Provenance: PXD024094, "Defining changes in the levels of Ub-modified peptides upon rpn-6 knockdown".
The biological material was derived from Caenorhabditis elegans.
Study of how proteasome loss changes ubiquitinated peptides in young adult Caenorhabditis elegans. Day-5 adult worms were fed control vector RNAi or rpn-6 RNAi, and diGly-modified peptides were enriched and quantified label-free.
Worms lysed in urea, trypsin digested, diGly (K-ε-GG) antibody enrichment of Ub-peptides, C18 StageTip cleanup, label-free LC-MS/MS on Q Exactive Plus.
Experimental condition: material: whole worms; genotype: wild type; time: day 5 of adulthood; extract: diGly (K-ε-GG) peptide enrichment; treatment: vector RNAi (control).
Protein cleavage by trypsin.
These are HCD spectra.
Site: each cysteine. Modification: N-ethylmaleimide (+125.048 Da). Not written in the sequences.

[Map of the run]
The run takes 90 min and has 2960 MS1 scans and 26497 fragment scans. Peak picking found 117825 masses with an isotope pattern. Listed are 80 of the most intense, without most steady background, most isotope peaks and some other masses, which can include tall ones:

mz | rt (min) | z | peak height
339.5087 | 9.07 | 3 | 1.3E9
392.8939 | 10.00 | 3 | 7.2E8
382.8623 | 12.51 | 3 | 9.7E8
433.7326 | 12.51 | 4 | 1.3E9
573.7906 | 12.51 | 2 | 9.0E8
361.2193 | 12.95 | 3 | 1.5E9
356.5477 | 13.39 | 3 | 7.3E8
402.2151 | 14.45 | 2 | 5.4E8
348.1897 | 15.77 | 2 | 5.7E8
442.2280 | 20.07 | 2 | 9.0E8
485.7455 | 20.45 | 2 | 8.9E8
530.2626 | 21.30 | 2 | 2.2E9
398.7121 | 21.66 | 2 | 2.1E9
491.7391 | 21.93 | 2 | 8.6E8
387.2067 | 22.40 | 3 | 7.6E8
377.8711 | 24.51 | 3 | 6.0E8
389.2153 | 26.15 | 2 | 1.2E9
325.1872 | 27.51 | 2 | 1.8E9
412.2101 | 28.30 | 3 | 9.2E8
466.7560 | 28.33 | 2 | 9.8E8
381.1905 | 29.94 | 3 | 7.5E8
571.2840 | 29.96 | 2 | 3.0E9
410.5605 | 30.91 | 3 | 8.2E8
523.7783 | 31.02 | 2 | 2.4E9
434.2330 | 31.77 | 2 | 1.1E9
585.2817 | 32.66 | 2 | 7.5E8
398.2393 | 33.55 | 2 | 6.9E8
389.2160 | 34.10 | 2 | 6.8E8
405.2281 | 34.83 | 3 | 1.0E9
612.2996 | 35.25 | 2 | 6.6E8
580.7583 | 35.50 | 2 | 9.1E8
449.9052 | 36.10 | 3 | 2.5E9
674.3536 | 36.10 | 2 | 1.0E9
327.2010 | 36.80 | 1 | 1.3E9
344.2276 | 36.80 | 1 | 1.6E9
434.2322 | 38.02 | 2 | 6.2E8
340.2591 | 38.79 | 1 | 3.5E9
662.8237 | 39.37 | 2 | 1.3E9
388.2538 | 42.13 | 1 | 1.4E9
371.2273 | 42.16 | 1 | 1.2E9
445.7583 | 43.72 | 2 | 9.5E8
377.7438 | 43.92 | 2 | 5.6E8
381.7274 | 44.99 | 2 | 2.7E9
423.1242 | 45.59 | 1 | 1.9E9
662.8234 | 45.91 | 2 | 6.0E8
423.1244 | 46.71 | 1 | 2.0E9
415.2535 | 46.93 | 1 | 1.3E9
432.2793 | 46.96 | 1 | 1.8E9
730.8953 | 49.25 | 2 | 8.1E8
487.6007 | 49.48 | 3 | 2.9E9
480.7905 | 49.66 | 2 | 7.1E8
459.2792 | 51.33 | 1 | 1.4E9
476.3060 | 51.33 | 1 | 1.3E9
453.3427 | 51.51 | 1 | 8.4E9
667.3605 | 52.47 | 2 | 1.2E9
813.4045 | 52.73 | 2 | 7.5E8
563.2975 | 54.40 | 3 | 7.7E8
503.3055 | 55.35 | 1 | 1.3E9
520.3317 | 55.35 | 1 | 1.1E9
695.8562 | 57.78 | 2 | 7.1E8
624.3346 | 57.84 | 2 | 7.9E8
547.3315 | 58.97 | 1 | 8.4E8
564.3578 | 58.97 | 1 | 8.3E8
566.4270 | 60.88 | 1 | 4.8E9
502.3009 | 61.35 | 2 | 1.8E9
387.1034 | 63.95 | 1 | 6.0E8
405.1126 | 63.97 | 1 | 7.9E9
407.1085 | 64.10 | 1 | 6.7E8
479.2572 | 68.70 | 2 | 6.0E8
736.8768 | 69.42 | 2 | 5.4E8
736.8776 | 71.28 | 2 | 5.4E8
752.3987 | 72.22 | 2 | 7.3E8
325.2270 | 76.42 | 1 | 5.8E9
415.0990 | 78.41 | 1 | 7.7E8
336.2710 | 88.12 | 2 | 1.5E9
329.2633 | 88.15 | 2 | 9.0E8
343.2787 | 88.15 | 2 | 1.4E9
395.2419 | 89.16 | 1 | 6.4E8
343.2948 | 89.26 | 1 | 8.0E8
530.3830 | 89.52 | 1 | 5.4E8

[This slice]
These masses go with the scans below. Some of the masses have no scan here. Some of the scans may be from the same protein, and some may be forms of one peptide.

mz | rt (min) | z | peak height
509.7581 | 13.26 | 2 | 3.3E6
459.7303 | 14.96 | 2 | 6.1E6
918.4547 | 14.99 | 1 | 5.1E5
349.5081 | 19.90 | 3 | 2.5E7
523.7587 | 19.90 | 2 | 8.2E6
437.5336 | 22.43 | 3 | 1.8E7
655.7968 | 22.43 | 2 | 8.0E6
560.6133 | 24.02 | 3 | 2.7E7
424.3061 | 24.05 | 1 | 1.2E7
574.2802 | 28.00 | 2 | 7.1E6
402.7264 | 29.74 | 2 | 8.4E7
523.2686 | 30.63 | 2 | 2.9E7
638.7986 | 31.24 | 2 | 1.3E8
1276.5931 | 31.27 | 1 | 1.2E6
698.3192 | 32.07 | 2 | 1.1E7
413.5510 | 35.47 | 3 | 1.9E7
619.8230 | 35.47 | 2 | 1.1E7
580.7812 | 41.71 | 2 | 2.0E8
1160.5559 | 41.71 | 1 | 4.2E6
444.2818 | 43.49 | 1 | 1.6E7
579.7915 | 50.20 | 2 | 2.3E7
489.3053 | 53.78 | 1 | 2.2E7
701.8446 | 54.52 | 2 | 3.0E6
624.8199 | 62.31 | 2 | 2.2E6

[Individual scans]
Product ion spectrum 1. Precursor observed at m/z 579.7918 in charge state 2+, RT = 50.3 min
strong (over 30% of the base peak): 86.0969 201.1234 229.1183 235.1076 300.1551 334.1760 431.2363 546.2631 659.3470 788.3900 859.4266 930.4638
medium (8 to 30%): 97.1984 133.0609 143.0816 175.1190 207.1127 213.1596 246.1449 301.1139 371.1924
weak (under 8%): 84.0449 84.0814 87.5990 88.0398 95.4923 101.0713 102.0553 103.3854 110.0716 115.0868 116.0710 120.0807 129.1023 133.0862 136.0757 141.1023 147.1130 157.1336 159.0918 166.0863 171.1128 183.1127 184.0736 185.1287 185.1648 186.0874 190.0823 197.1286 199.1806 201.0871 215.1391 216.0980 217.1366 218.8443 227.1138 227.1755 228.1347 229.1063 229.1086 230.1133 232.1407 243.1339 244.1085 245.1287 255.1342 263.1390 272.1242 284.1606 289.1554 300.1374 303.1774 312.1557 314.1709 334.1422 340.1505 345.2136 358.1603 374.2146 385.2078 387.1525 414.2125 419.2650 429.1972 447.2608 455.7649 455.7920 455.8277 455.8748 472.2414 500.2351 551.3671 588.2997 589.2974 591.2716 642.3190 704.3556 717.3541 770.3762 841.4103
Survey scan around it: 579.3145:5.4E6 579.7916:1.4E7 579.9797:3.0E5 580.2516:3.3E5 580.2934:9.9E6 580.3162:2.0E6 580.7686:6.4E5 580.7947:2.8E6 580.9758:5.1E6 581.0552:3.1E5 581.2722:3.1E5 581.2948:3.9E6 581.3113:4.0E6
Sequences that fit: {"DLAAELDGAQR": "confident"}
From: Myosin-4 (unc-54, P02566)
Matched peaks:
* 84.0449 = Imm-E-18
* 86.0969 = Imm-L/I
* 88.0398 = a1
* 101.0713 = Imm-Q
* 102.0553 = Imm-E
* 115.0868 = internal AA-28
* 143.0816 = internal AA
* 157.1336 = internal LA-28
* 175.1190 = y1
* 185.1287 = internal LA
* 201.0871 = internal AE
* 201.1234 = a2
* 215.1391 = internal EL-28
* 229.1183 = b2
* 243.1339 = internal EL
* 272.1242 = internal AAE
* 300.1551 = b3
* 303.1774 = y2
* 314.1709 = internal AEL
* 340.1505 = internal ELD-18
* 358.1603 = internal ELD
* 371.1924 = b4
* 374.2146 = y3
* 385.2078 = internal LAAE
* 414.2125 = y4-17
* 429.1972 = internal AELD
* 431.2363 = y4
* 472.2414 = a5
* 500.2351 = b5
* 546.2631 = y5
* 642.3190 = y6-17
* 659.3470 = y6
* 770.3762 = y7-18
* 788.3900 = y7
* 841.4103 = y8-18
* 859.4266 = y8
* 930.4638 = y9

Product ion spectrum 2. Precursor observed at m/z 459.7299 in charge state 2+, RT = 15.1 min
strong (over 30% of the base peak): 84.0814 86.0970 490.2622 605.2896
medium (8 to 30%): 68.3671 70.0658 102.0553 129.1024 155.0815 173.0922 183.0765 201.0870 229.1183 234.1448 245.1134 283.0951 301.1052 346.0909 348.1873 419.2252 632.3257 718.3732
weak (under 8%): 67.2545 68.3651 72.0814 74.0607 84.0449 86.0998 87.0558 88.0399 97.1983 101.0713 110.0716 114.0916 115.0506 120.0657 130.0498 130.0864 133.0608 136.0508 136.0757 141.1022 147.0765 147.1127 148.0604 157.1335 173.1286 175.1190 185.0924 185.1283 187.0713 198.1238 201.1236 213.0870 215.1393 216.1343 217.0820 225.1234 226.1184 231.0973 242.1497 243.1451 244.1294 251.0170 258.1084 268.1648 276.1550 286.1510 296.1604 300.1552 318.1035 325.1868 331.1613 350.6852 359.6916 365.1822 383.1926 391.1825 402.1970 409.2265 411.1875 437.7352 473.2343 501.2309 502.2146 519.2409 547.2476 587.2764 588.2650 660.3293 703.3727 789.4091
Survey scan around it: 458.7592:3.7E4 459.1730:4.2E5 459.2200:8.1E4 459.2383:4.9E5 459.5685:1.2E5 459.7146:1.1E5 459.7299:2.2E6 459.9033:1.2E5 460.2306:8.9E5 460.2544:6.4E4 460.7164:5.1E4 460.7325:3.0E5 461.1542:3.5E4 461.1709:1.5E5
Sequences that fit: {"EALDAANSK": "confident"}
From: Myosin-4 (unc-54, P02566)
Matched peaks:
* 84.0449 = Imm-E-18
* 84.0814 = Imm-K-17
* 86.0970 = Imm-L/I
* 87.0558 = Imm-N
* 88.0399 = Imm-D
* 102.0553 = a1
* 129.1024 = y1-18
* 130.0864 = y1-17
* 147.1127 = y1
* 157.1335 = internal AL-28
* 173.0922 = a2
* 183.0765 = b2-18
* 185.1283 = internal AL
* 187.0713 = internal DA
* 201.0870 = b2
* 201.1236 = internal LD-28
* 216.1343 = y2-18
* 229.1183 = internal LD
* 234.1448 = y2
* 258.1084 = internal DAA
* 296.1604 = b3-18
* 300.1552 = internal ALD
* 331.1613 = y3-17
* 348.1873 = y3
* 350.6852 = y7-18^2
* 359.6916 = y7^2
* 402.1970 = y4-17
* 411.1875 = b4-18
* 419.2252 = y4
* 473.2343 = y5-17
* 490.2622 = y5
* 587.2764 = y6-18
* 588.2650 = y6-17
* 605.2896 = y6
* 718.3732 = y7
* 789.4091 = y8

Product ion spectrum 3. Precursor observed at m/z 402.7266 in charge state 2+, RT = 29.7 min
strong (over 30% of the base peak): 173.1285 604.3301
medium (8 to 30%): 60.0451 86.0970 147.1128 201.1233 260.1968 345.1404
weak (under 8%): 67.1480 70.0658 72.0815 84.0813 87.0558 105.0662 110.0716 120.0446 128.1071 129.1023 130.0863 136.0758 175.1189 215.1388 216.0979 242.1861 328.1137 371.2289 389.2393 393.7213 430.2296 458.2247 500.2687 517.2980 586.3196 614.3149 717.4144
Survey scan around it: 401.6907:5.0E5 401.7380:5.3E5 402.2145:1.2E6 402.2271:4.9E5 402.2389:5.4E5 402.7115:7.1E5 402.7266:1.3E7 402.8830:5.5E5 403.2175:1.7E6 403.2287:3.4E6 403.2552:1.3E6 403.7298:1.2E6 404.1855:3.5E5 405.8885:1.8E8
Sequences that fit: {"SLSQEIK": "likely", "SISGAEIK": "unlikely"}
From: Myosin-4 (unc-54, P02566), if the peptide is right
Matched peaks (top candidate):
* 60.0451 = a1
* 84.0813 = Imm-K-17
* 86.0970 = Imm-L/I
* 129.1023 = y1-18
* 130.0863 = y1-17
* 147.1128 = y1
* 173.1285 = a2
* 201.1233 = b2
* 216.0979 = internal SQ
* 242.1861 = y2-18
* 260.1968 = y2
* 345.1404 = internal SQE
* 371.2289 = y3-18
* 389.2393 = y3
* 393.7213 = precursor-18^2
* 458.2247 = internal LSQE
* 500.2687 = y4-17
* 517.2980 = y4
* 586.3196 = y5-18
* 604.3301 = y5
* 717.4144 = y6

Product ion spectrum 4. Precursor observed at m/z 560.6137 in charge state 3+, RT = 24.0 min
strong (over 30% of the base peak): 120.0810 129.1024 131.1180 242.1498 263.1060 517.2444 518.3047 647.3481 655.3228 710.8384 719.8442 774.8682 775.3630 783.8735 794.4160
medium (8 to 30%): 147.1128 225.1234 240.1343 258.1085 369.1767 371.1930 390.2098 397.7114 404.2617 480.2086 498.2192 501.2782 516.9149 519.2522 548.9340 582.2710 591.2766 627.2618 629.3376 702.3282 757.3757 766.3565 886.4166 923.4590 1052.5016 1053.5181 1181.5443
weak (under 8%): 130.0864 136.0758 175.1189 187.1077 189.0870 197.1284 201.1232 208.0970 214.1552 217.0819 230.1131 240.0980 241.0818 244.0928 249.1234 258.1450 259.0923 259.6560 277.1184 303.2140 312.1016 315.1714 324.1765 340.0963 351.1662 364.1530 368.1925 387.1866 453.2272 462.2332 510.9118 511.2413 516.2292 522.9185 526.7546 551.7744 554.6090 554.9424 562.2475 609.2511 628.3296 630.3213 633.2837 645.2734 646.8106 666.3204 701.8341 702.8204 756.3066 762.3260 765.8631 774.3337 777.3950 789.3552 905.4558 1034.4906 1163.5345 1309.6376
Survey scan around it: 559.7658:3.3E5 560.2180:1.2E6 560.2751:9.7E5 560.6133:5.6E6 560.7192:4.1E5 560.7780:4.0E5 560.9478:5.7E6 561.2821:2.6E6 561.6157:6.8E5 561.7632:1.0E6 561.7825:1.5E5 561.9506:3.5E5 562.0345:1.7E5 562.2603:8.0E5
Sequences that fit: {"IQEKEEEFENTRK": "possible", "LQEKEEEFENTRK": "possible"}
From: Myosin-4 (unc-54, P02566) (or a close relative)
Matched peaks (top candidate):
* 120.0810 = Imm-F
* 129.1024 = y1-18
* 130.0864 = y1-17
* 147.1128 = y1
* 214.1552 = a2
* 225.1234 = b2-17
* 230.1131 = internal QE-28
* 240.0980 = internal QE-18
* 240.1343 = internal EK-18
* 241.0818 = internal EE-18
* 242.1498 = b2
* 244.0928 = internal EN
* 249.1234 = internal EF-28
* 258.1085 = internal QE
* 258.1450 = internal EK
* 259.0923 = internal EE
* 259.6560 = y4^2
* 277.1184 = internal EF
* 303.2140 = y2
* 315.1714 = y5-18^2
* 324.1765 = y5^2
* 369.1767 = internal EKE-18
* 371.1930 = b3
* 387.1866 = internal EKE
* 397.7114 = y6^2
* 404.2617 = y3
* 453.2272 = y7-18^2
* 462.2332 = y7^2
* 501.2782 = y4-17
* 516.2292 = internal EKEE
* 517.2444 = b8^2
* 518.3047 = y4
* 522.9185 = y12^3
* 526.7546 = y8^2
* 554.6090 = precursor-18^3
* 554.9424 = precursor-17^3
* 582.2710 = y9-18^2
* 591.2766 = y9^2
* 628.3296 = b5
* 629.3376 = y5-18
* 630.3213 = y5-17
* 646.8106 = y10-17^2
* 647.3481 = y5
* 655.3228 = y10^2
* 710.8384 = y11-18^2
* 719.8442 = y11^2
* 757.3757 = b6
* 774.8682 = y12-18^2
* 775.3630 = y12-17^2
* 777.3950 = y6-17
* 783.8735 = y12^2
* 794.4160 = y6
* 886.4166 = b7
* 905.4558 = y7-18
* 923.4590 = y7
* 1034.4906 = y8-18
* 1052.5016 = y8
* 1163.5345 = y9-18
* 1181.5443 = y9
* 1309.6376 = y10

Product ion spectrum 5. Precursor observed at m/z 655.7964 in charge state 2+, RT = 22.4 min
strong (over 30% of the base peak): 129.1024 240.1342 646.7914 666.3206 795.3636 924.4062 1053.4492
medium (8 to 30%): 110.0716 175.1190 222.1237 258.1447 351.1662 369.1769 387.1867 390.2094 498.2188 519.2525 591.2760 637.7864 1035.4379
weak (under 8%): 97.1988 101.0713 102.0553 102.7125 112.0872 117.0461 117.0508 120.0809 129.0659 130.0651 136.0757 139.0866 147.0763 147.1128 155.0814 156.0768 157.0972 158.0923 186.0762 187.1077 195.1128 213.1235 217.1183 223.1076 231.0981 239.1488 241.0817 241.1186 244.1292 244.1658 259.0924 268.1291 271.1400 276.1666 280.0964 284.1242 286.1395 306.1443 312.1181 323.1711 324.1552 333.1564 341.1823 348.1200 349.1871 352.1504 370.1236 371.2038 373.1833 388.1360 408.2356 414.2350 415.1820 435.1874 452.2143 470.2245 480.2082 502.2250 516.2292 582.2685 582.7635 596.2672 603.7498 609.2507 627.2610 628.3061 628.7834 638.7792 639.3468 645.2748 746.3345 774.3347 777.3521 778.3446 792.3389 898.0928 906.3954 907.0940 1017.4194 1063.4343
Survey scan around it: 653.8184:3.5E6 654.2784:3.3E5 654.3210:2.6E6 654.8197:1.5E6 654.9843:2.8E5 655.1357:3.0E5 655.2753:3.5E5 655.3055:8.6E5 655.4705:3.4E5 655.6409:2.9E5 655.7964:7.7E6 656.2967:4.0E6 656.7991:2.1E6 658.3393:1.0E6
Sequences that fit: {"EKEEEFENTR": "confident"}
From: Myosin-4 (unc-54, P02566) (or a close relative)
Matched peaks:
* 102.0553 = a1
* 112.0872 = Imm-R-17
* 120.0809 = Imm-F
* 158.0923 = y1-17
* 175.1190 = y1
* 231.0981 = internal EE-28
* 240.1342 = b2-18
* 241.0817 = internal EE-18
* 241.1186 = b2-17
* 258.1447 = b2
* 259.0924 = internal EE
* 276.1666 = y2
* 369.1769 = b3-18
* 370.1236 = internal EEE-18
* 373.1833 = y3-17
* 387.1867 = b3
* 388.1360 = internal EEE
* 390.2094 = y3
* 498.2188 = b4-18
* 502.2250 = y4-17
* 516.2292 = b4
* 519.2525 = y4
* 582.2685 = y9-18^2
* 582.7635 = y9-17^2
* 591.2760 = y9^2
* 627.2610 = b5-18
* 645.2748 = b5
* 646.7914 = precursor-18^2
* 666.3206 = y5
* 774.3347 = b6-18
* 777.3521 = y6-18
* 792.3389 = b6
* 795.3636 = y6
* 906.3954 = y7-18
* 924.4062 = y7
* 1017.4194 = b8-18
* 1053.4492 = y8

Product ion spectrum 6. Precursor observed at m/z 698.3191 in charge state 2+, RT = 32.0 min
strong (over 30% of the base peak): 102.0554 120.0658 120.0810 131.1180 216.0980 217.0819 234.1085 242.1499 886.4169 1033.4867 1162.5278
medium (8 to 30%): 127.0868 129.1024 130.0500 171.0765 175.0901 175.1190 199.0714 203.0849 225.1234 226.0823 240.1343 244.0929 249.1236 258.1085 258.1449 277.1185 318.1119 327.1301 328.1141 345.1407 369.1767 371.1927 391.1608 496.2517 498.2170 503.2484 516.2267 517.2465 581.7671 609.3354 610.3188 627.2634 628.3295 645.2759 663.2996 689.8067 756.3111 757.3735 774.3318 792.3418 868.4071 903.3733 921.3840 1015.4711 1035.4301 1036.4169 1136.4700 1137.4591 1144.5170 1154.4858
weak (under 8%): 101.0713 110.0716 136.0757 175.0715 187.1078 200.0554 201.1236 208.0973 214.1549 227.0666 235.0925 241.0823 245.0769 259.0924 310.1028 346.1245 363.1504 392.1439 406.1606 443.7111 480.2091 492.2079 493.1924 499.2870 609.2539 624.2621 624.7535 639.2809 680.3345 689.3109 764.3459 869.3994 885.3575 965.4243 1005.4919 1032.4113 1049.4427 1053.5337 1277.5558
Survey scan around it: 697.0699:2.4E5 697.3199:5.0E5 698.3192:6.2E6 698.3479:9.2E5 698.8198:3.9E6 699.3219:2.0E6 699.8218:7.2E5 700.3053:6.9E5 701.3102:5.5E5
Sequences that fit: {"IQEKEEEFENT": "probable", "LQEKEEEFENT": "unlikely"}
From: Myosin-4 (unc-54, P02566) (or a close relative)
Matched peaks (top candidate):
* 101.0713 = Imm-Q
* 102.0554 = y1-18
* 120.0658 = y1
* 120.0810 = Imm-F
* 214.1549 = a2
* 216.0980 = y2-18
* 217.0819 = y2-17
* 225.1234 = b2-17
* 226.0823 = internal EN-18
* 234.1085 = y2
* 240.1343 = internal EK-18
* 241.0823 = internal EE-18
* 242.1499 = b2
* 244.0929 = internal EN
* 249.1236 = internal EF-28
* 258.1085 = internal QE
* 258.1449 = internal EK
* 259.0924 = internal EE
* 277.1185 = internal EF
* 345.1407 = y3-18
* 346.1245 = y3-17
* 363.1504 = y3
* 371.1927 = b3
* 391.1608 = internal FEN
* 406.1606 = internal EEF
* 443.7111 = b7^2
* 492.2079 = y4-18
* 493.1924 = y4-17
* 499.2870 = b4
* 516.2267 = internal EKEE
* 517.2465 = b8^2
* 581.7671 = b9^2
* 610.3188 = b5-18
* 628.3295 = b5
* 689.3109 = precursor-18^2
* 689.8067 = precursor-17^2
* 757.3735 = b6
* 868.4071 = b7-18
* 886.4169 = b7
* 1005.4919 = a8
* 1015.4711 = b8-18
* 1033.4867 = b8
* 1136.4700 = y9-18
* 1137.4591 = y9-17
* 1144.5170 = b9-18
* 1154.4858 = y9
* 1162.5278 = b9

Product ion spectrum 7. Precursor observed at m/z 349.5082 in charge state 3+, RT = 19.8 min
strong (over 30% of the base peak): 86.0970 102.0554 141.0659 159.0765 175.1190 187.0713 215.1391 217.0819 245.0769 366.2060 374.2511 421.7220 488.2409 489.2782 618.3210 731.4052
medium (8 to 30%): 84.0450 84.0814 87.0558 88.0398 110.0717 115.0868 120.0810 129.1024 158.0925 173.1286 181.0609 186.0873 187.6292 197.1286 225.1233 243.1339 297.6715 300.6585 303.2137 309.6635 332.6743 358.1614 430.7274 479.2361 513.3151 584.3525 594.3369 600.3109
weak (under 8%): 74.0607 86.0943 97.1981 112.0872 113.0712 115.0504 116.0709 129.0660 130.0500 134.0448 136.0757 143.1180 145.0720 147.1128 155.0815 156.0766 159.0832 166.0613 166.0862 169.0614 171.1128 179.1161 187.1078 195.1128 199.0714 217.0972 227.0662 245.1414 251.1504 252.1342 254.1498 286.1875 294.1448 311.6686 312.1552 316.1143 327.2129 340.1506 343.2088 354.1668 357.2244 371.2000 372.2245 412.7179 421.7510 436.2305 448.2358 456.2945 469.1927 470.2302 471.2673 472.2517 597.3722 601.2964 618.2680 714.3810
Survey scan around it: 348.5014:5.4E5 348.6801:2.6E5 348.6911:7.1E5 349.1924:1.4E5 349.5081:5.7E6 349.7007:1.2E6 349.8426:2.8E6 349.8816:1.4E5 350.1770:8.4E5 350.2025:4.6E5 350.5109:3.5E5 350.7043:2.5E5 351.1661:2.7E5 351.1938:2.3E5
Sequences that fit: {"ADELEDAKR": "confident"}
From: Myosin-4 (unc-54, P02566)
Matched peaks:
* 84.0450 = Imm-E-18
* 84.0814 = Imm-K-17
* 86.0970 = Imm-L/I
* 88.0398 = Imm-D
* 102.0554 = Imm-E
* 112.0872 = Imm-R-17
* 158.0925 = y1-17
* 159.0765 = a2
* 169.0614 = b2-18
* 175.1190 = y1
* 179.1161 = y3-17^2
* 187.0713 = b2
* 187.6292 = y3^2
* 215.1391 = internal EL-28
* 217.0819 = internal DE-28
* 225.1233 = internal EL-18
* 227.0662 = internal DE-18
* 243.1339 = internal EL
* 245.0769 = internal DE
* 245.1414 = y4^2
* 286.1875 = y2-17
* 300.6585 = y5-18^2
* 303.2137 = y2
* 309.6635 = y5^2
* 316.1143 = b3
* 340.1506 = internal DEL-18
* 357.2244 = y3-17
* 358.1614 = internal DEL
* 366.2060 = y6^2
* 374.2511 = y3
* 421.7220 = y7-18^2
* 430.7274 = y7^2
* 471.2673 = y4-18
* 472.2517 = y4-17
* 479.2361 = y8-18^2
* 488.2409 = y8^2
* 489.2782 = y4
* 600.3109 = y5-18
* 601.2964 = y5-17
* 618.3210 = y5
* 714.3810 = y6-17
* 731.4052 = y6

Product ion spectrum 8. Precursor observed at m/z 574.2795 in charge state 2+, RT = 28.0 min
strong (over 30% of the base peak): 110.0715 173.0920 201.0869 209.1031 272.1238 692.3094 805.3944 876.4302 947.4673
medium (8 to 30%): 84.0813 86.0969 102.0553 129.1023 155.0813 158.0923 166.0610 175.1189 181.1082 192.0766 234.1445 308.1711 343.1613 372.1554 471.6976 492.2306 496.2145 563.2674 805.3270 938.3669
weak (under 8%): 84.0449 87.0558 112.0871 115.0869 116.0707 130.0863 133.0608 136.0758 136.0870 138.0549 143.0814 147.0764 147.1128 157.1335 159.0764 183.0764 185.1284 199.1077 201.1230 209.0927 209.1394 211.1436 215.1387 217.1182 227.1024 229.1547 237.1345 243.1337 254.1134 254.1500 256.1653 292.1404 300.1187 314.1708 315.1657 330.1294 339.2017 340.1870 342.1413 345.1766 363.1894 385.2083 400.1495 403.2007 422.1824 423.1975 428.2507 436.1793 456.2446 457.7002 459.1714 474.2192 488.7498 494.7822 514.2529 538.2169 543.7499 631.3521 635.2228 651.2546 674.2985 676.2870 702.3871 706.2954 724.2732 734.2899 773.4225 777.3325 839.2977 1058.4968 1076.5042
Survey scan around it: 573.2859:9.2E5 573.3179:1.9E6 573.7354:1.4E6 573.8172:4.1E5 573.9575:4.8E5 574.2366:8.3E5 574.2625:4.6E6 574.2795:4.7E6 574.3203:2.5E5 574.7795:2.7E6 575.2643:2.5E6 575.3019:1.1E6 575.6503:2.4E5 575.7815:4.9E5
Sequences that fit: {"AEAALEAEESK": "confident"}
From: Myosin-4 (unc-54, P02566) (or a close relative)
Matched peaks:
* 84.0449 = Imm-E-18
* 84.0813 = Imm-K-17
* 86.0969 = Imm-L/I
* 102.0553 = Imm-E
* 115.0869 = internal AA-28
* 129.1023 = y1-18
* 130.0863 = y1-17
* 143.0814 = internal AA
* 147.1128 = y1
* 157.1335 = internal AL-28
* 173.0920 = a2
* 183.0764 = b2-18
* 185.1284 = internal AL
* 201.0869 = b2
* 215.1387 = internal LE-28
* 217.1182 = y2-17
* 234.1445 = y2
* 243.1337 = internal LE
* 254.1134 = b3-18
* 256.1653 = internal AAL
* 272.1238 = b3
* 314.1708 = internal ALE
* 315.1657 = a4
* 330.1294 = internal EAE
* 343.1613 = b4
* 345.1766 = y3-18
* 363.1894 = y3
* 385.2083 = internal EAAL
* 403.2007 = y7^2
* 428.2507 = a5
* 456.2446 = b5
* 459.1714 = internal EAEE
* 474.2192 = y4-18
* 492.2306 = y4
* 563.2674 = y5
* 674.2985 = y6-18
* 692.3094 = y6
* 805.3944 = y7
* 876.4302 = y8
* 947.4673 = y9
* 1058.4968 = y10-18
* 1076.5042 = y10

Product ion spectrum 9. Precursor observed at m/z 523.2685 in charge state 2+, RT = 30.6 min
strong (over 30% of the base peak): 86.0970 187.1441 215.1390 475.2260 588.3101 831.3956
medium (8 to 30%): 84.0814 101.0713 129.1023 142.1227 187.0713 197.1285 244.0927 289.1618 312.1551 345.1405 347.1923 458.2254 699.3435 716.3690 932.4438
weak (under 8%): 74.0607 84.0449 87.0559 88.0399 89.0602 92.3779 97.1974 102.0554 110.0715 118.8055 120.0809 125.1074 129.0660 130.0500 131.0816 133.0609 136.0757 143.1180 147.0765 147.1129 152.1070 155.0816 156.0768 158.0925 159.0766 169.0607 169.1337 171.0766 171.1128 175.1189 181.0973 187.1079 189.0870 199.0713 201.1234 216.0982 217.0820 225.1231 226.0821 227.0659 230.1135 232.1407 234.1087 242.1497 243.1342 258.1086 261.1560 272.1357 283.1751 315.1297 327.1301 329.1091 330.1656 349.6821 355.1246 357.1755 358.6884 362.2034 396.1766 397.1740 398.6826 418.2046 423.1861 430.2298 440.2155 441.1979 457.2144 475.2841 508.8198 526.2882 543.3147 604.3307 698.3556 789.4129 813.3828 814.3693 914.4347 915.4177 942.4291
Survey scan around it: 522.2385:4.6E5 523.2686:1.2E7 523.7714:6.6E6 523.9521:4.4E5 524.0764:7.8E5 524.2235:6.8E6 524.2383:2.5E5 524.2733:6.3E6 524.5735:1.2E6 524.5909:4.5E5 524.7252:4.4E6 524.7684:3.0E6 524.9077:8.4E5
Sequences that fit: {"LTDQLGEGGR": "confident"}
From: Myosin-4 (unc-54, P02566) (or a close relative)
Matched peaks:
* 74.0607 = Imm-T
* 84.0449 = Imm-E-18
* 86.0970 = Imm-L/I
* 88.0399 = Imm-D
* 101.0713 = Imm-Q
* 102.0554 = Imm-E
* 143.1180 = internal LG-28
* 158.0925 = y1-17
* 159.0766 = internal GE-28
* 169.0607 = internal GE-18
* 171.1128 = internal LG
* 175.1189 = y1
* 187.0713 = internal GE
* 187.1441 = a2
* 189.0870 = internal TD-28
* 197.1285 = b2-18
* 199.0713 = internal TD-18
* 215.1390 = b2
* 216.0982 = internal DQ-28
* 217.0820 = internal TD
* 232.1407 = y2
* 242.1497 = internal QL
* 244.0927 = internal DQ
* 272.1357 = y3-17
* 289.1618 = y3
* 312.1551 = b3-18
* 327.1301 = internal TDQ-18
* 330.1656 = b3
* 345.1405 = internal TDQ
* 349.6821 = y7-18^2
* 357.1755 = internal DQL
* 358.6884 = y7^2
* 418.2046 = y4
* 430.2298 = a4
* 440.2155 = b4-18
* 441.1979 = b4-17
* 457.2144 = y5-18
* 458.2254 = b4
* 475.2260 = y5
* 588.3101 = y6
* 698.3556 = y7-18
* 699.3435 = y7-17
* 716.3690 = y7
* 813.3828 = y8-18
* 814.3693 = y8-17
* 831.3956 = y8
* 914.4347 = y9-18
* 915.4177 = y9-17
* 932.4438 = y9

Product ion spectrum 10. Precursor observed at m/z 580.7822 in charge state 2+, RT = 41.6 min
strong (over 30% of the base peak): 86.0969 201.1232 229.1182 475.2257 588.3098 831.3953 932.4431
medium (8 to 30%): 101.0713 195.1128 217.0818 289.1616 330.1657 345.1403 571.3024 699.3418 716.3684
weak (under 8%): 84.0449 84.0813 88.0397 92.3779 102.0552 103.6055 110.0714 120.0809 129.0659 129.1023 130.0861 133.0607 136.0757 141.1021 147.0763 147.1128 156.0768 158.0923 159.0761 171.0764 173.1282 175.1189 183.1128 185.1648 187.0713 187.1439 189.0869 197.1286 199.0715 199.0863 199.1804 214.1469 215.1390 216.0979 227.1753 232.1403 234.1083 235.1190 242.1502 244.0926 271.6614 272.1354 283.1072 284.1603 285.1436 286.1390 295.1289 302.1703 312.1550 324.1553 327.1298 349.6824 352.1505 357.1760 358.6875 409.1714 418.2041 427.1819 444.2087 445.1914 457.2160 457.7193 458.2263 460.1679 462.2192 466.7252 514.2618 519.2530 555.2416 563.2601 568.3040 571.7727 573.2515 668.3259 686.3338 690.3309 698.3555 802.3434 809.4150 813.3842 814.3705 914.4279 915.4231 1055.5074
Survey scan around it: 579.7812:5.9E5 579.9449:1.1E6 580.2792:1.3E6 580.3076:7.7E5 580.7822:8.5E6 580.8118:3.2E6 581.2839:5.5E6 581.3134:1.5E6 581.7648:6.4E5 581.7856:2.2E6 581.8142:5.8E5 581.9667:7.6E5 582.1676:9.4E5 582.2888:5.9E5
Compared with scan 9, this peptide measures about 115.03 Da heavier. Recurring here: that scan's y3, y4, y5, y6, y7, y7^2, y8 and y9. Shifted by that mass: scan 9's b2 to 330.1657 (b3 here), b3 to 445.1914 (b4 here), b4 to 573.2515 (b5 here).
Sequences that fit: {"DLTDQLGEGGR": "confident"}
From: Myosin-4 (unc-54, P02566) (or a close relative)
Matched peaks:
* 84.0449 = Imm-E-18
* 86.0969 = Imm-L/I
* 88.0397 = a1
* 101.0713 = Imm-Q
* 102.0552 = Imm-E
* 158.0923 = y1-17
* 159.0761 = internal GE-28
* 175.1189 = y1
* 187.0713 = internal GE
* 187.1439 = internal LT-28
* 189.0869 = internal TD-28
* 197.1286 = internal LT-18
* 199.0715 = internal TD-18
* 201.1232 = a2
* 215.1390 = internal LT
* 216.0979 = internal DQ-28
* 217.0818 = internal TD
* 229.1182 = b2
* 232.1403 = y2
* 242.1502 = internal QL
* 244.0926 = internal DQ
* 272.1354 = y3-17
* 289.1616 = y3
* 302.1703 = a3
* 312.1550 = b3-18
* 327.1298 = internal TDQ-18
* 330.1657 = b3
* 345.1403 = internal TDQ
* 349.6824 = y7-18^2
* 357.1760 = internal DQL
* 358.6875 = y7^2
* 418.2041 = y4
* 427.1819 = b4-18
* 445.1914 = b4
* 457.2160 = y5-18
* 457.7193 = y9-18^2
* 458.2263 = internal LTDQ
* 466.7252 = y9^2
* 475.2257 = y5
* 514.2618 = y10-18^2
* 555.2416 = b5-18
* 571.7727 = precursor-18^2
* 573.2515 = b5
* 588.3098 = y6
* 668.3259 = b6-18
* 686.3338 = b6
* 698.3555 = y7-18
* 699.3418 = y7-17
* 716.3684 = y7
* 813.3842 = y8-18
* 814.3705 = y8-17
* 831.3953 = y8
* 914.4279 = y9-18
* 915.4231 = y9-17
* 932.4431 = y9

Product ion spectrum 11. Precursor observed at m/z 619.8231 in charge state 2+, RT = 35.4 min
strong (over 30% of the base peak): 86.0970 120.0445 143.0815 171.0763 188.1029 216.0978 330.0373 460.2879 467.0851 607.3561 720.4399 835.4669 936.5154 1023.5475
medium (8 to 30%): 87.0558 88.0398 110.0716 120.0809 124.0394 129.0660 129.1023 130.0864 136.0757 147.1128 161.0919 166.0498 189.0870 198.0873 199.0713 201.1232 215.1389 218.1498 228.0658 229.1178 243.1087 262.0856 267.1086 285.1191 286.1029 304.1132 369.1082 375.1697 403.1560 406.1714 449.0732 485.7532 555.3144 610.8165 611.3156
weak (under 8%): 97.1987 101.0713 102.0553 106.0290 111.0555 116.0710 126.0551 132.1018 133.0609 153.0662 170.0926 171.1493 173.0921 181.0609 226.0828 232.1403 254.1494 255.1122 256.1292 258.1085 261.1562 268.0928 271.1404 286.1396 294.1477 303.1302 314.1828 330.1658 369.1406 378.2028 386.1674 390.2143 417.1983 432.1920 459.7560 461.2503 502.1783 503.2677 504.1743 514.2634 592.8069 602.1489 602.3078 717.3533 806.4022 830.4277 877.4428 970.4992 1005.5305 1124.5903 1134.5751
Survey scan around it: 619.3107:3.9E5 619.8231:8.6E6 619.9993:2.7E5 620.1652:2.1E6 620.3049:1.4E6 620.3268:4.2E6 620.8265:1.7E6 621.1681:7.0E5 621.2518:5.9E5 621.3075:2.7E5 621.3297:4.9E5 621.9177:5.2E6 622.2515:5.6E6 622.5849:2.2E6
Sequences that fit: {"NTSTDLFK(+114.04)AK": "confident"}
From: Myosin-4 (unc-54, P02566)
Matched peaks:
* 86.0970 = Imm-L/I
* 87.0558 = a1
* 88.0398 = Imm-D
* 120.0809 = Imm-F
* 129.1023 = y1-18
* 130.0864 = y1-17
* 147.1128 = y1
* 161.0919 = internal TS-28
* 171.0763 = internal TS-18
* 188.1029 = a2
* 189.0870 = internal TS
* 198.0873 = b2-18
* 199.0713 = b2-17
* 201.1232 = y2-17
* 216.0978 = b2
* 218.1498 = y2
* 229.1178 = internal DL
* 285.1191 = b3-18
* 286.1029 = b3-17
* 303.1302 = b3
* 304.1132 = internal STD
* 314.1828 = internal K(+114.04)A
* 330.1658 = internal TDL
* 386.1674 = b4-18
* 390.2143 = internal FK(+114.04)
* 417.1983 = internal STDL
* 459.7560 = y7-18^2
* 460.2879 = y3
* 461.2503 = internal FK(+114.04)A
* 502.1783 = b5-17
* 503.2677 = y8-18^2
* 607.3561 = y4
* 610.8165 = precursor-18^2
* 611.3156 = precursor-18^2+i
* 720.4399 = y5
* 835.4669 = y6
* 936.5154 = y7
* 1005.5305 = y8-18
* 1023.5475 = y8
* 1124.5903 = y9

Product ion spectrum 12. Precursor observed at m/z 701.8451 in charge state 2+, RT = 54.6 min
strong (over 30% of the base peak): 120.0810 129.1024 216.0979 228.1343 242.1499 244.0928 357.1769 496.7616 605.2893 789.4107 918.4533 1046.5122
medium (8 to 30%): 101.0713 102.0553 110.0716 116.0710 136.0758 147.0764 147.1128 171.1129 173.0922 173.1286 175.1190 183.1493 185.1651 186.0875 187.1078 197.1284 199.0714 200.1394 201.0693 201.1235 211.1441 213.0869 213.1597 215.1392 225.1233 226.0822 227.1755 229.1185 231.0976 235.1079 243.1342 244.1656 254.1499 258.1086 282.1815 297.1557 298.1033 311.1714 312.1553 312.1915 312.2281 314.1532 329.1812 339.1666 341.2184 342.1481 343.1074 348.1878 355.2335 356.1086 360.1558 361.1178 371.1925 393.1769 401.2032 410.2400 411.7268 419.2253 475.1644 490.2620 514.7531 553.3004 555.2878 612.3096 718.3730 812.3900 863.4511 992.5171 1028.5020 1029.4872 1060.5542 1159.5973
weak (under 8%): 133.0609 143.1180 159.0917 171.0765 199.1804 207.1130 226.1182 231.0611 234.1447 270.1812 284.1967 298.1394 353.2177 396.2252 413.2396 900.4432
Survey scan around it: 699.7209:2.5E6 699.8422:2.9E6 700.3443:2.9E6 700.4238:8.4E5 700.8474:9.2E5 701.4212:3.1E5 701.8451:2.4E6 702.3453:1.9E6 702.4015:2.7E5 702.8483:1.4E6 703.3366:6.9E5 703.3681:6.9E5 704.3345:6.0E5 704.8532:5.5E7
Against scan 2, the neutral mass is about 484.23 Da heavier. Shared peaks include that scan's y1, y2, y3, y4, y5, y6, y7 and y8.
Sequences that fit: {"NELQEALDAANSK": "confident"}
From: Myosin-4 (unc-54, P02566)
Matched peaks:
* 101.0713 = Imm-Q
* 102.0553 = Imm-E
* 129.1024 = y1-18
* 147.1128 = y1
* 216.0979 = a2
* 226.0822 = b2-18
* 234.1447 = y2
* 244.0928 = b2
* 258.1086 = internal DAA
* 329.1812 = a3
* 339.1666 = b3-18
* 348.1878 = y3
* 357.1769 = b3
* 371.1925 = internal ELQ
* 419.2253 = y4
* 490.2620 = y5
* 514.7531 = y10-18^2
* 605.2893 = y6
* 718.3730 = y7
* 789.4107 = y8
* 900.4432 = y9-18
* 918.4533 = y9
* 1028.5020 = y10-18
* 1029.4872 = y10-17
* 1046.5122 = y10
* 1159.5973 = y11

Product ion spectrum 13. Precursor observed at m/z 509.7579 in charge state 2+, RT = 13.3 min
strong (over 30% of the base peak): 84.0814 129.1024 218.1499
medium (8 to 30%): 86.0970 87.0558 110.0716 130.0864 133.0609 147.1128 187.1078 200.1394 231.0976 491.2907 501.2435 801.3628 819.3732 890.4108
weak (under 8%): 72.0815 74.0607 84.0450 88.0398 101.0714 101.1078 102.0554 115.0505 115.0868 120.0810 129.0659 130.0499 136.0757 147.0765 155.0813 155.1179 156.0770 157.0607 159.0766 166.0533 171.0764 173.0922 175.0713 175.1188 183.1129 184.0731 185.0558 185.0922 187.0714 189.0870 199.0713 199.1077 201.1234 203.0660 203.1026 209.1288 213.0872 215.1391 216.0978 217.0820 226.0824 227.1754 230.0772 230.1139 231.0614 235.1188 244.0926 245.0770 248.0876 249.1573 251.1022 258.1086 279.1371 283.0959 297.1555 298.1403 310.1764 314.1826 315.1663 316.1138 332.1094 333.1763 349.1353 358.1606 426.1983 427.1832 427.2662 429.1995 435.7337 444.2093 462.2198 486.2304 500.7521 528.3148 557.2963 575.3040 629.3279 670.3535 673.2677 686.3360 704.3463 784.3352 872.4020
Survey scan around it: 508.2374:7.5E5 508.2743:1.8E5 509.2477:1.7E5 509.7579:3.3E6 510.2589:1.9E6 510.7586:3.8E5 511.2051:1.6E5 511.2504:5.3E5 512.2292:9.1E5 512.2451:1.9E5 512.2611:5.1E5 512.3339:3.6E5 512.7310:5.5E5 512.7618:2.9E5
Sequences that fit: {"KADELEDAK": "confident"}
From: Myosin-4 (unc-54, P02566)
Matched peaks:
* 84.0450 = Imm-E-18
* 84.0814 = Imm-K-17
* 86.0970 = Imm-L/I
* 88.0398 = Imm-D
* 101.1078 = a1
* 102.0554 = Imm-E
* 129.1024 = y1-18
* 130.0864 = y1-17
* 147.1128 = y1
* 183.1129 = b2-17
* 200.1394 = b2
* 201.1234 = y2-17
* 218.1499 = y2
* 297.1555 = b3-18
* 298.1403 = b3-17
* 315.1663 = b3
* 316.1138 = internal ADE
* 333.1763 = y3
* 358.1606 = internal DEL
* 426.1983 = b4-18
* 427.1832 = b4-17
* 429.1995 = internal ADEL
* 444.2093 = b4
* 462.2198 = y4
* 500.7521 = precursor-18^2
* 501.2435 = precursor-17^2
* 557.2963 = b5
* 575.3040 = y5
* 686.3360 = b6
* 704.3463 = y6
* 784.3352 = b7-17
* 801.3628 = b7
* 819.3732 = y7
* 872.4020 = b8
* 890.4108 = y8

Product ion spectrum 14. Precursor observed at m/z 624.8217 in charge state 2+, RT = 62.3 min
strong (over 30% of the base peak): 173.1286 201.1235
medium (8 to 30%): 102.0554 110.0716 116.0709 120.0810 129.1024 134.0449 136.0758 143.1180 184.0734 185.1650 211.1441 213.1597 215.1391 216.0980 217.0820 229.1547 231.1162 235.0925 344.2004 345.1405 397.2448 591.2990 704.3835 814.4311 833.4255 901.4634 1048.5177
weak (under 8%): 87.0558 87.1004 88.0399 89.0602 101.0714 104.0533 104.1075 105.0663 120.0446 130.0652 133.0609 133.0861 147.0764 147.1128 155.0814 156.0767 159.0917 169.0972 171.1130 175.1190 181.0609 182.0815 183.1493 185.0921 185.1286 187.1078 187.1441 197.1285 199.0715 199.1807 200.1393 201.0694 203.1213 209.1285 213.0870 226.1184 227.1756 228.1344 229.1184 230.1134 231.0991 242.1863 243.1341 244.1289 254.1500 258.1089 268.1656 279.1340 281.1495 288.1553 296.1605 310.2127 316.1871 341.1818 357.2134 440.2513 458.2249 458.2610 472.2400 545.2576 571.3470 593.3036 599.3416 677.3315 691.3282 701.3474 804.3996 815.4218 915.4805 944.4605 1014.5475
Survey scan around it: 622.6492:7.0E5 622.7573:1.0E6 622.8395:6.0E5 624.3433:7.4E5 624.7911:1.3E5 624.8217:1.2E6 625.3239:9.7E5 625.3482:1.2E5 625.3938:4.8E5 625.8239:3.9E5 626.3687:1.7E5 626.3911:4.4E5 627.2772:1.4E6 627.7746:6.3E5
Sequences that fit: {"SLSQEIKDLTD": "confident"}
From: Myosin-4 (unc-54, P02566)
Matched peaks:
* 88.0399 = Imm-D
* 101.0714 = Imm-Q
* 102.0554 = Imm-E
* 134.0449 = y1
* 173.1286 = a2
* 201.1235 = b2
* 217.0820 = y2-18
* 235.0925 = y2
* 288.1553 = b3
* 345.1405 = internal SQE
* 357.2134 = internal IKD
* 458.2249 = internal LSQE
* 458.2610 = internal KDLT
* 472.2400 = y8-18^2
* 545.2576 = b5
* 591.2990 = y5
* 704.3835 = y6
* 815.4218 = y7-18
* 833.4255 = y7
* 901.4634 = b8
* 944.4605 = y8-17
* 1014.5475 = b9
* 1048.5177 = y9

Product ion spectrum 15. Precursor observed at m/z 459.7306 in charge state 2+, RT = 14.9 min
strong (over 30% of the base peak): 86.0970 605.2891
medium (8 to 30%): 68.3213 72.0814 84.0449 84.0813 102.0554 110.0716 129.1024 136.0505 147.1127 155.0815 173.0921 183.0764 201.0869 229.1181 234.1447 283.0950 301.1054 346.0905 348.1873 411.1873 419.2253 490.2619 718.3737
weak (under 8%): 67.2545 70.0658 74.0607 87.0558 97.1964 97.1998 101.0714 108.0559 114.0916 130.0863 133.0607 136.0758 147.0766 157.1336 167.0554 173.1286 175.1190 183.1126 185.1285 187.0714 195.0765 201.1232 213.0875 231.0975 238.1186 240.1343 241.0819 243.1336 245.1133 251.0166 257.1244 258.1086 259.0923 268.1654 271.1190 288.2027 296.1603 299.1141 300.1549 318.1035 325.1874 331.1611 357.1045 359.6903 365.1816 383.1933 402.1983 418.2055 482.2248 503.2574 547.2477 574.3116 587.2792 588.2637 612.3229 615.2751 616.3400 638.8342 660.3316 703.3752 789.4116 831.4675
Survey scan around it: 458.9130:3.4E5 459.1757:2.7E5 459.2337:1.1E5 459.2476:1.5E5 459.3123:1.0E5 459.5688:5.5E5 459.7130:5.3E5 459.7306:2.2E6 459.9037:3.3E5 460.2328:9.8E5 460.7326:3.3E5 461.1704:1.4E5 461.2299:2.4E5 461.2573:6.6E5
Same precursor as scan 2 and at about the same time. Recurring here: scan 2's y2, y3, y4, y5, y6, y7, y7^2 and y8.
Sequences that fit: {"EALDAANSK": "confident"}
From: Myosin-4 (unc-54, P02566)
Matched peaks:
* 84.0449 = Imm-E-18
* 84.0813 = Imm-K-17
* 86.0970 = Imm-L/I
* 87.0558 = Imm-N
* 102.0554 = a1
* 129.1024 = y1-18
* 130.0863 = y1-17
* 147.1127 = y1
* 157.1336 = internal AL-28
* 173.0921 = a2
* 183.0764 = b2-18
* 185.1285 = internal AL
* 187.0714 = internal DA
* 201.0869 = b2
* 201.1232 = internal LD-28
* 229.1181 = internal LD
* 234.1447 = y2
* 257.1244 = internal AAN
* 258.1086 = internal DAA
* 296.1603 = b3-18
* 300.1549 = internal ALD
* 331.1611 = y3-17
* 348.1873 = y3
* 359.6903 = y7^2
* 402.1983 = y4-17
* 411.1873 = b4-18
* 419.2253 = y4
* 482.2248 = b5-18
* 490.2619 = y5
* 587.2792 = y6-18
* 588.2637 = y6-17
* 605.2891 = y6
* 718.3737 = y7
* 789.4116 = y8

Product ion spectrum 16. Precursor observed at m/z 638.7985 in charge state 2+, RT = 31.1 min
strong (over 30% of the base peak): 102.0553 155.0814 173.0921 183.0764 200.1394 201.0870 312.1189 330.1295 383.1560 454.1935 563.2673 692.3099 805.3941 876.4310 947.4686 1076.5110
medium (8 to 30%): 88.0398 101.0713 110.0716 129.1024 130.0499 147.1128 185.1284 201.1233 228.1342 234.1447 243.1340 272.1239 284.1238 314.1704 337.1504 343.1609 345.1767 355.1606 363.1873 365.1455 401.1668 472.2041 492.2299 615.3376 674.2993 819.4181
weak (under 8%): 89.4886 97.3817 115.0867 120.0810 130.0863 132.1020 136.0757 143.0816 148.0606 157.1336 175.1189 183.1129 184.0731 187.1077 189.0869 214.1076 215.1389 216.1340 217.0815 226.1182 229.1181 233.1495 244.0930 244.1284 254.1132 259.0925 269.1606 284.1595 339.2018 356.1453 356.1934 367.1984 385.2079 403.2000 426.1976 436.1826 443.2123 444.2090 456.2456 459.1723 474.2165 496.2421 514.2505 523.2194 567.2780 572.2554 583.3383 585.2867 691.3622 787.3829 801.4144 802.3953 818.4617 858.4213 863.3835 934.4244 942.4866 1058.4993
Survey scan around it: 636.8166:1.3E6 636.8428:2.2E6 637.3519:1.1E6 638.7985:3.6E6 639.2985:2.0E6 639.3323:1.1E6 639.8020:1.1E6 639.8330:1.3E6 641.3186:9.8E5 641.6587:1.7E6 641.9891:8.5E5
Compared with scan 8, the neutral mass is about 129.04 Da heavier. Shared peaks include that scan's y4, y5, y6, y7, y7^2, y8, y9 and y10. Moved by the same mass: that scan's b2 to 330.1295 (b3 here), b3 to 401.1668 (b4 here), b4 to 472.2041 (b5 here), b5 to 585.2867 (b6 here).
Sequences that fit: {"EAEAALEAEESK": "confident"}
From: Myosin-4 (unc-54, P02566) (or a close relative)
Matched peaks:
* 102.0553 = a1
* 115.0867 = internal AA-28
* 129.1024 = y1-18
* 130.0863 = y1-17
* 143.0816 = internal AA
* 147.1128 = y1
* 157.1336 = internal AL-28
* 173.0921 = a2
* 183.0764 = b2-18
* 185.1284 = internal AL
* 189.0869 = internal ES-28
* 201.0870 = b2
* 215.1389 = internal LE-28
* 216.1340 = y2-18
* 217.0815 = internal ES
* 234.1447 = y2
* 243.1340 = internal LE
* 254.1132 = internal AEA-18
* 259.0925 = internal EE
* 272.1239 = internal AEA
* 312.1189 = b3-18
* 314.1704 = internal ALE
* 330.1295 = b3
* 343.1609 = internal AEAA
* 345.1767 = y3-18
* 363.1873 = y3
* 383.1560 = b4-18
* 385.2079 = internal EAAL
* 401.1668 = b4
* 403.2000 = y7^2
* 443.2123 = internal LEAE
* 444.2090 = a5
* 454.1935 = b5-18
* 459.1723 = internal EAEE
* 472.2041 = b5
* 474.2165 = y4-18
* 492.2299 = y4
* 563.2673 = y5
* 567.2780 = b6-18
* 585.2867 = b6
* 674.2993 = y6-18
* 692.3099 = y6
* 787.3829 = y7-18
* 805.3941 = y7
* 858.4213 = y8-18
* 876.4310 = y8
* 947.4686 = y9
* 1058.4993 = y10-18
* 1076.5110 = y10

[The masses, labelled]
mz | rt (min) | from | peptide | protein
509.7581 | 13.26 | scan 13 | KADELEDAK | unc-54
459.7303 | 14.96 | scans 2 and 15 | EALDAANSK | unc-54
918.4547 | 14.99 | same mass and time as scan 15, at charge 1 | EALDAANSK | unc-54
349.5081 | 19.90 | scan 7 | ADELEDAKR | unc-54
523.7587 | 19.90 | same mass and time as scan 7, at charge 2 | ADELEDAKR | unc-54
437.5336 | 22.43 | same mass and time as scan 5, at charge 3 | EKEEEFENTR | unc-54 (or a close relative)
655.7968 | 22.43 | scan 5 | EKEEEFENTR | unc-54 (or a close relative)
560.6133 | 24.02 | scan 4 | IQEKEEEFENTRK (I or L uncertain) | unc-54 (or a close relative)
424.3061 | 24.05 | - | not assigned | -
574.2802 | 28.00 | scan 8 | AEAALEAEESK | unc-54 (or a close relative)
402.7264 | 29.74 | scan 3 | SLSQEIK (uncertain) | unc-54, if the peptide is right
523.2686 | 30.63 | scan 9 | LTDQLGEGGR | unc-54 (or a close relative)
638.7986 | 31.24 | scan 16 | EAEAALEAEESK | unc-54 (or a close relative)
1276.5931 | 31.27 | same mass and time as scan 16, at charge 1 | EAEAALEAEESK | unc-54 (or a close relative)
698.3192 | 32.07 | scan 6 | IQEKEEEFENT | unc-54 (or a close relative)
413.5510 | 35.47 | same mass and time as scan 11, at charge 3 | NTSTDLFK(+114.04)AK | unc-54
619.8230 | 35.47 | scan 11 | NTSTDLFK(+114.04)AK | unc-54
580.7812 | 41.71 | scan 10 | DLTDQLGEGGR | unc-54 (or a close relative)
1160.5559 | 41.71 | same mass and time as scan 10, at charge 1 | DLTDQLGEGGR | unc-54 (or a close relative)
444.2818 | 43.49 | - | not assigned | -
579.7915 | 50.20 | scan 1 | DLAAELDGAQR | unc-54
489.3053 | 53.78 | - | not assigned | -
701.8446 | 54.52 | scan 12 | NELQEALDAANSK | unc-54
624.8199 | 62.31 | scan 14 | SLSQEIKDLTD | unc-54

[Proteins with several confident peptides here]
- Scans 1, 2, 4, 5, 6, 7, 8, 9, 10, 11, 12, 13, 14, 15 and 16: 14 peptides of Myosin-4 (unc-54, P02566). These scans cover residues 1391-1400, 1407-1419, 1471-1481, 1485-1494, 1513-1530, 1555-1566 and 1585-1597 of its 1963 residues. 7 of the peptides could also come from a close relative. Scan 3 may belong here too.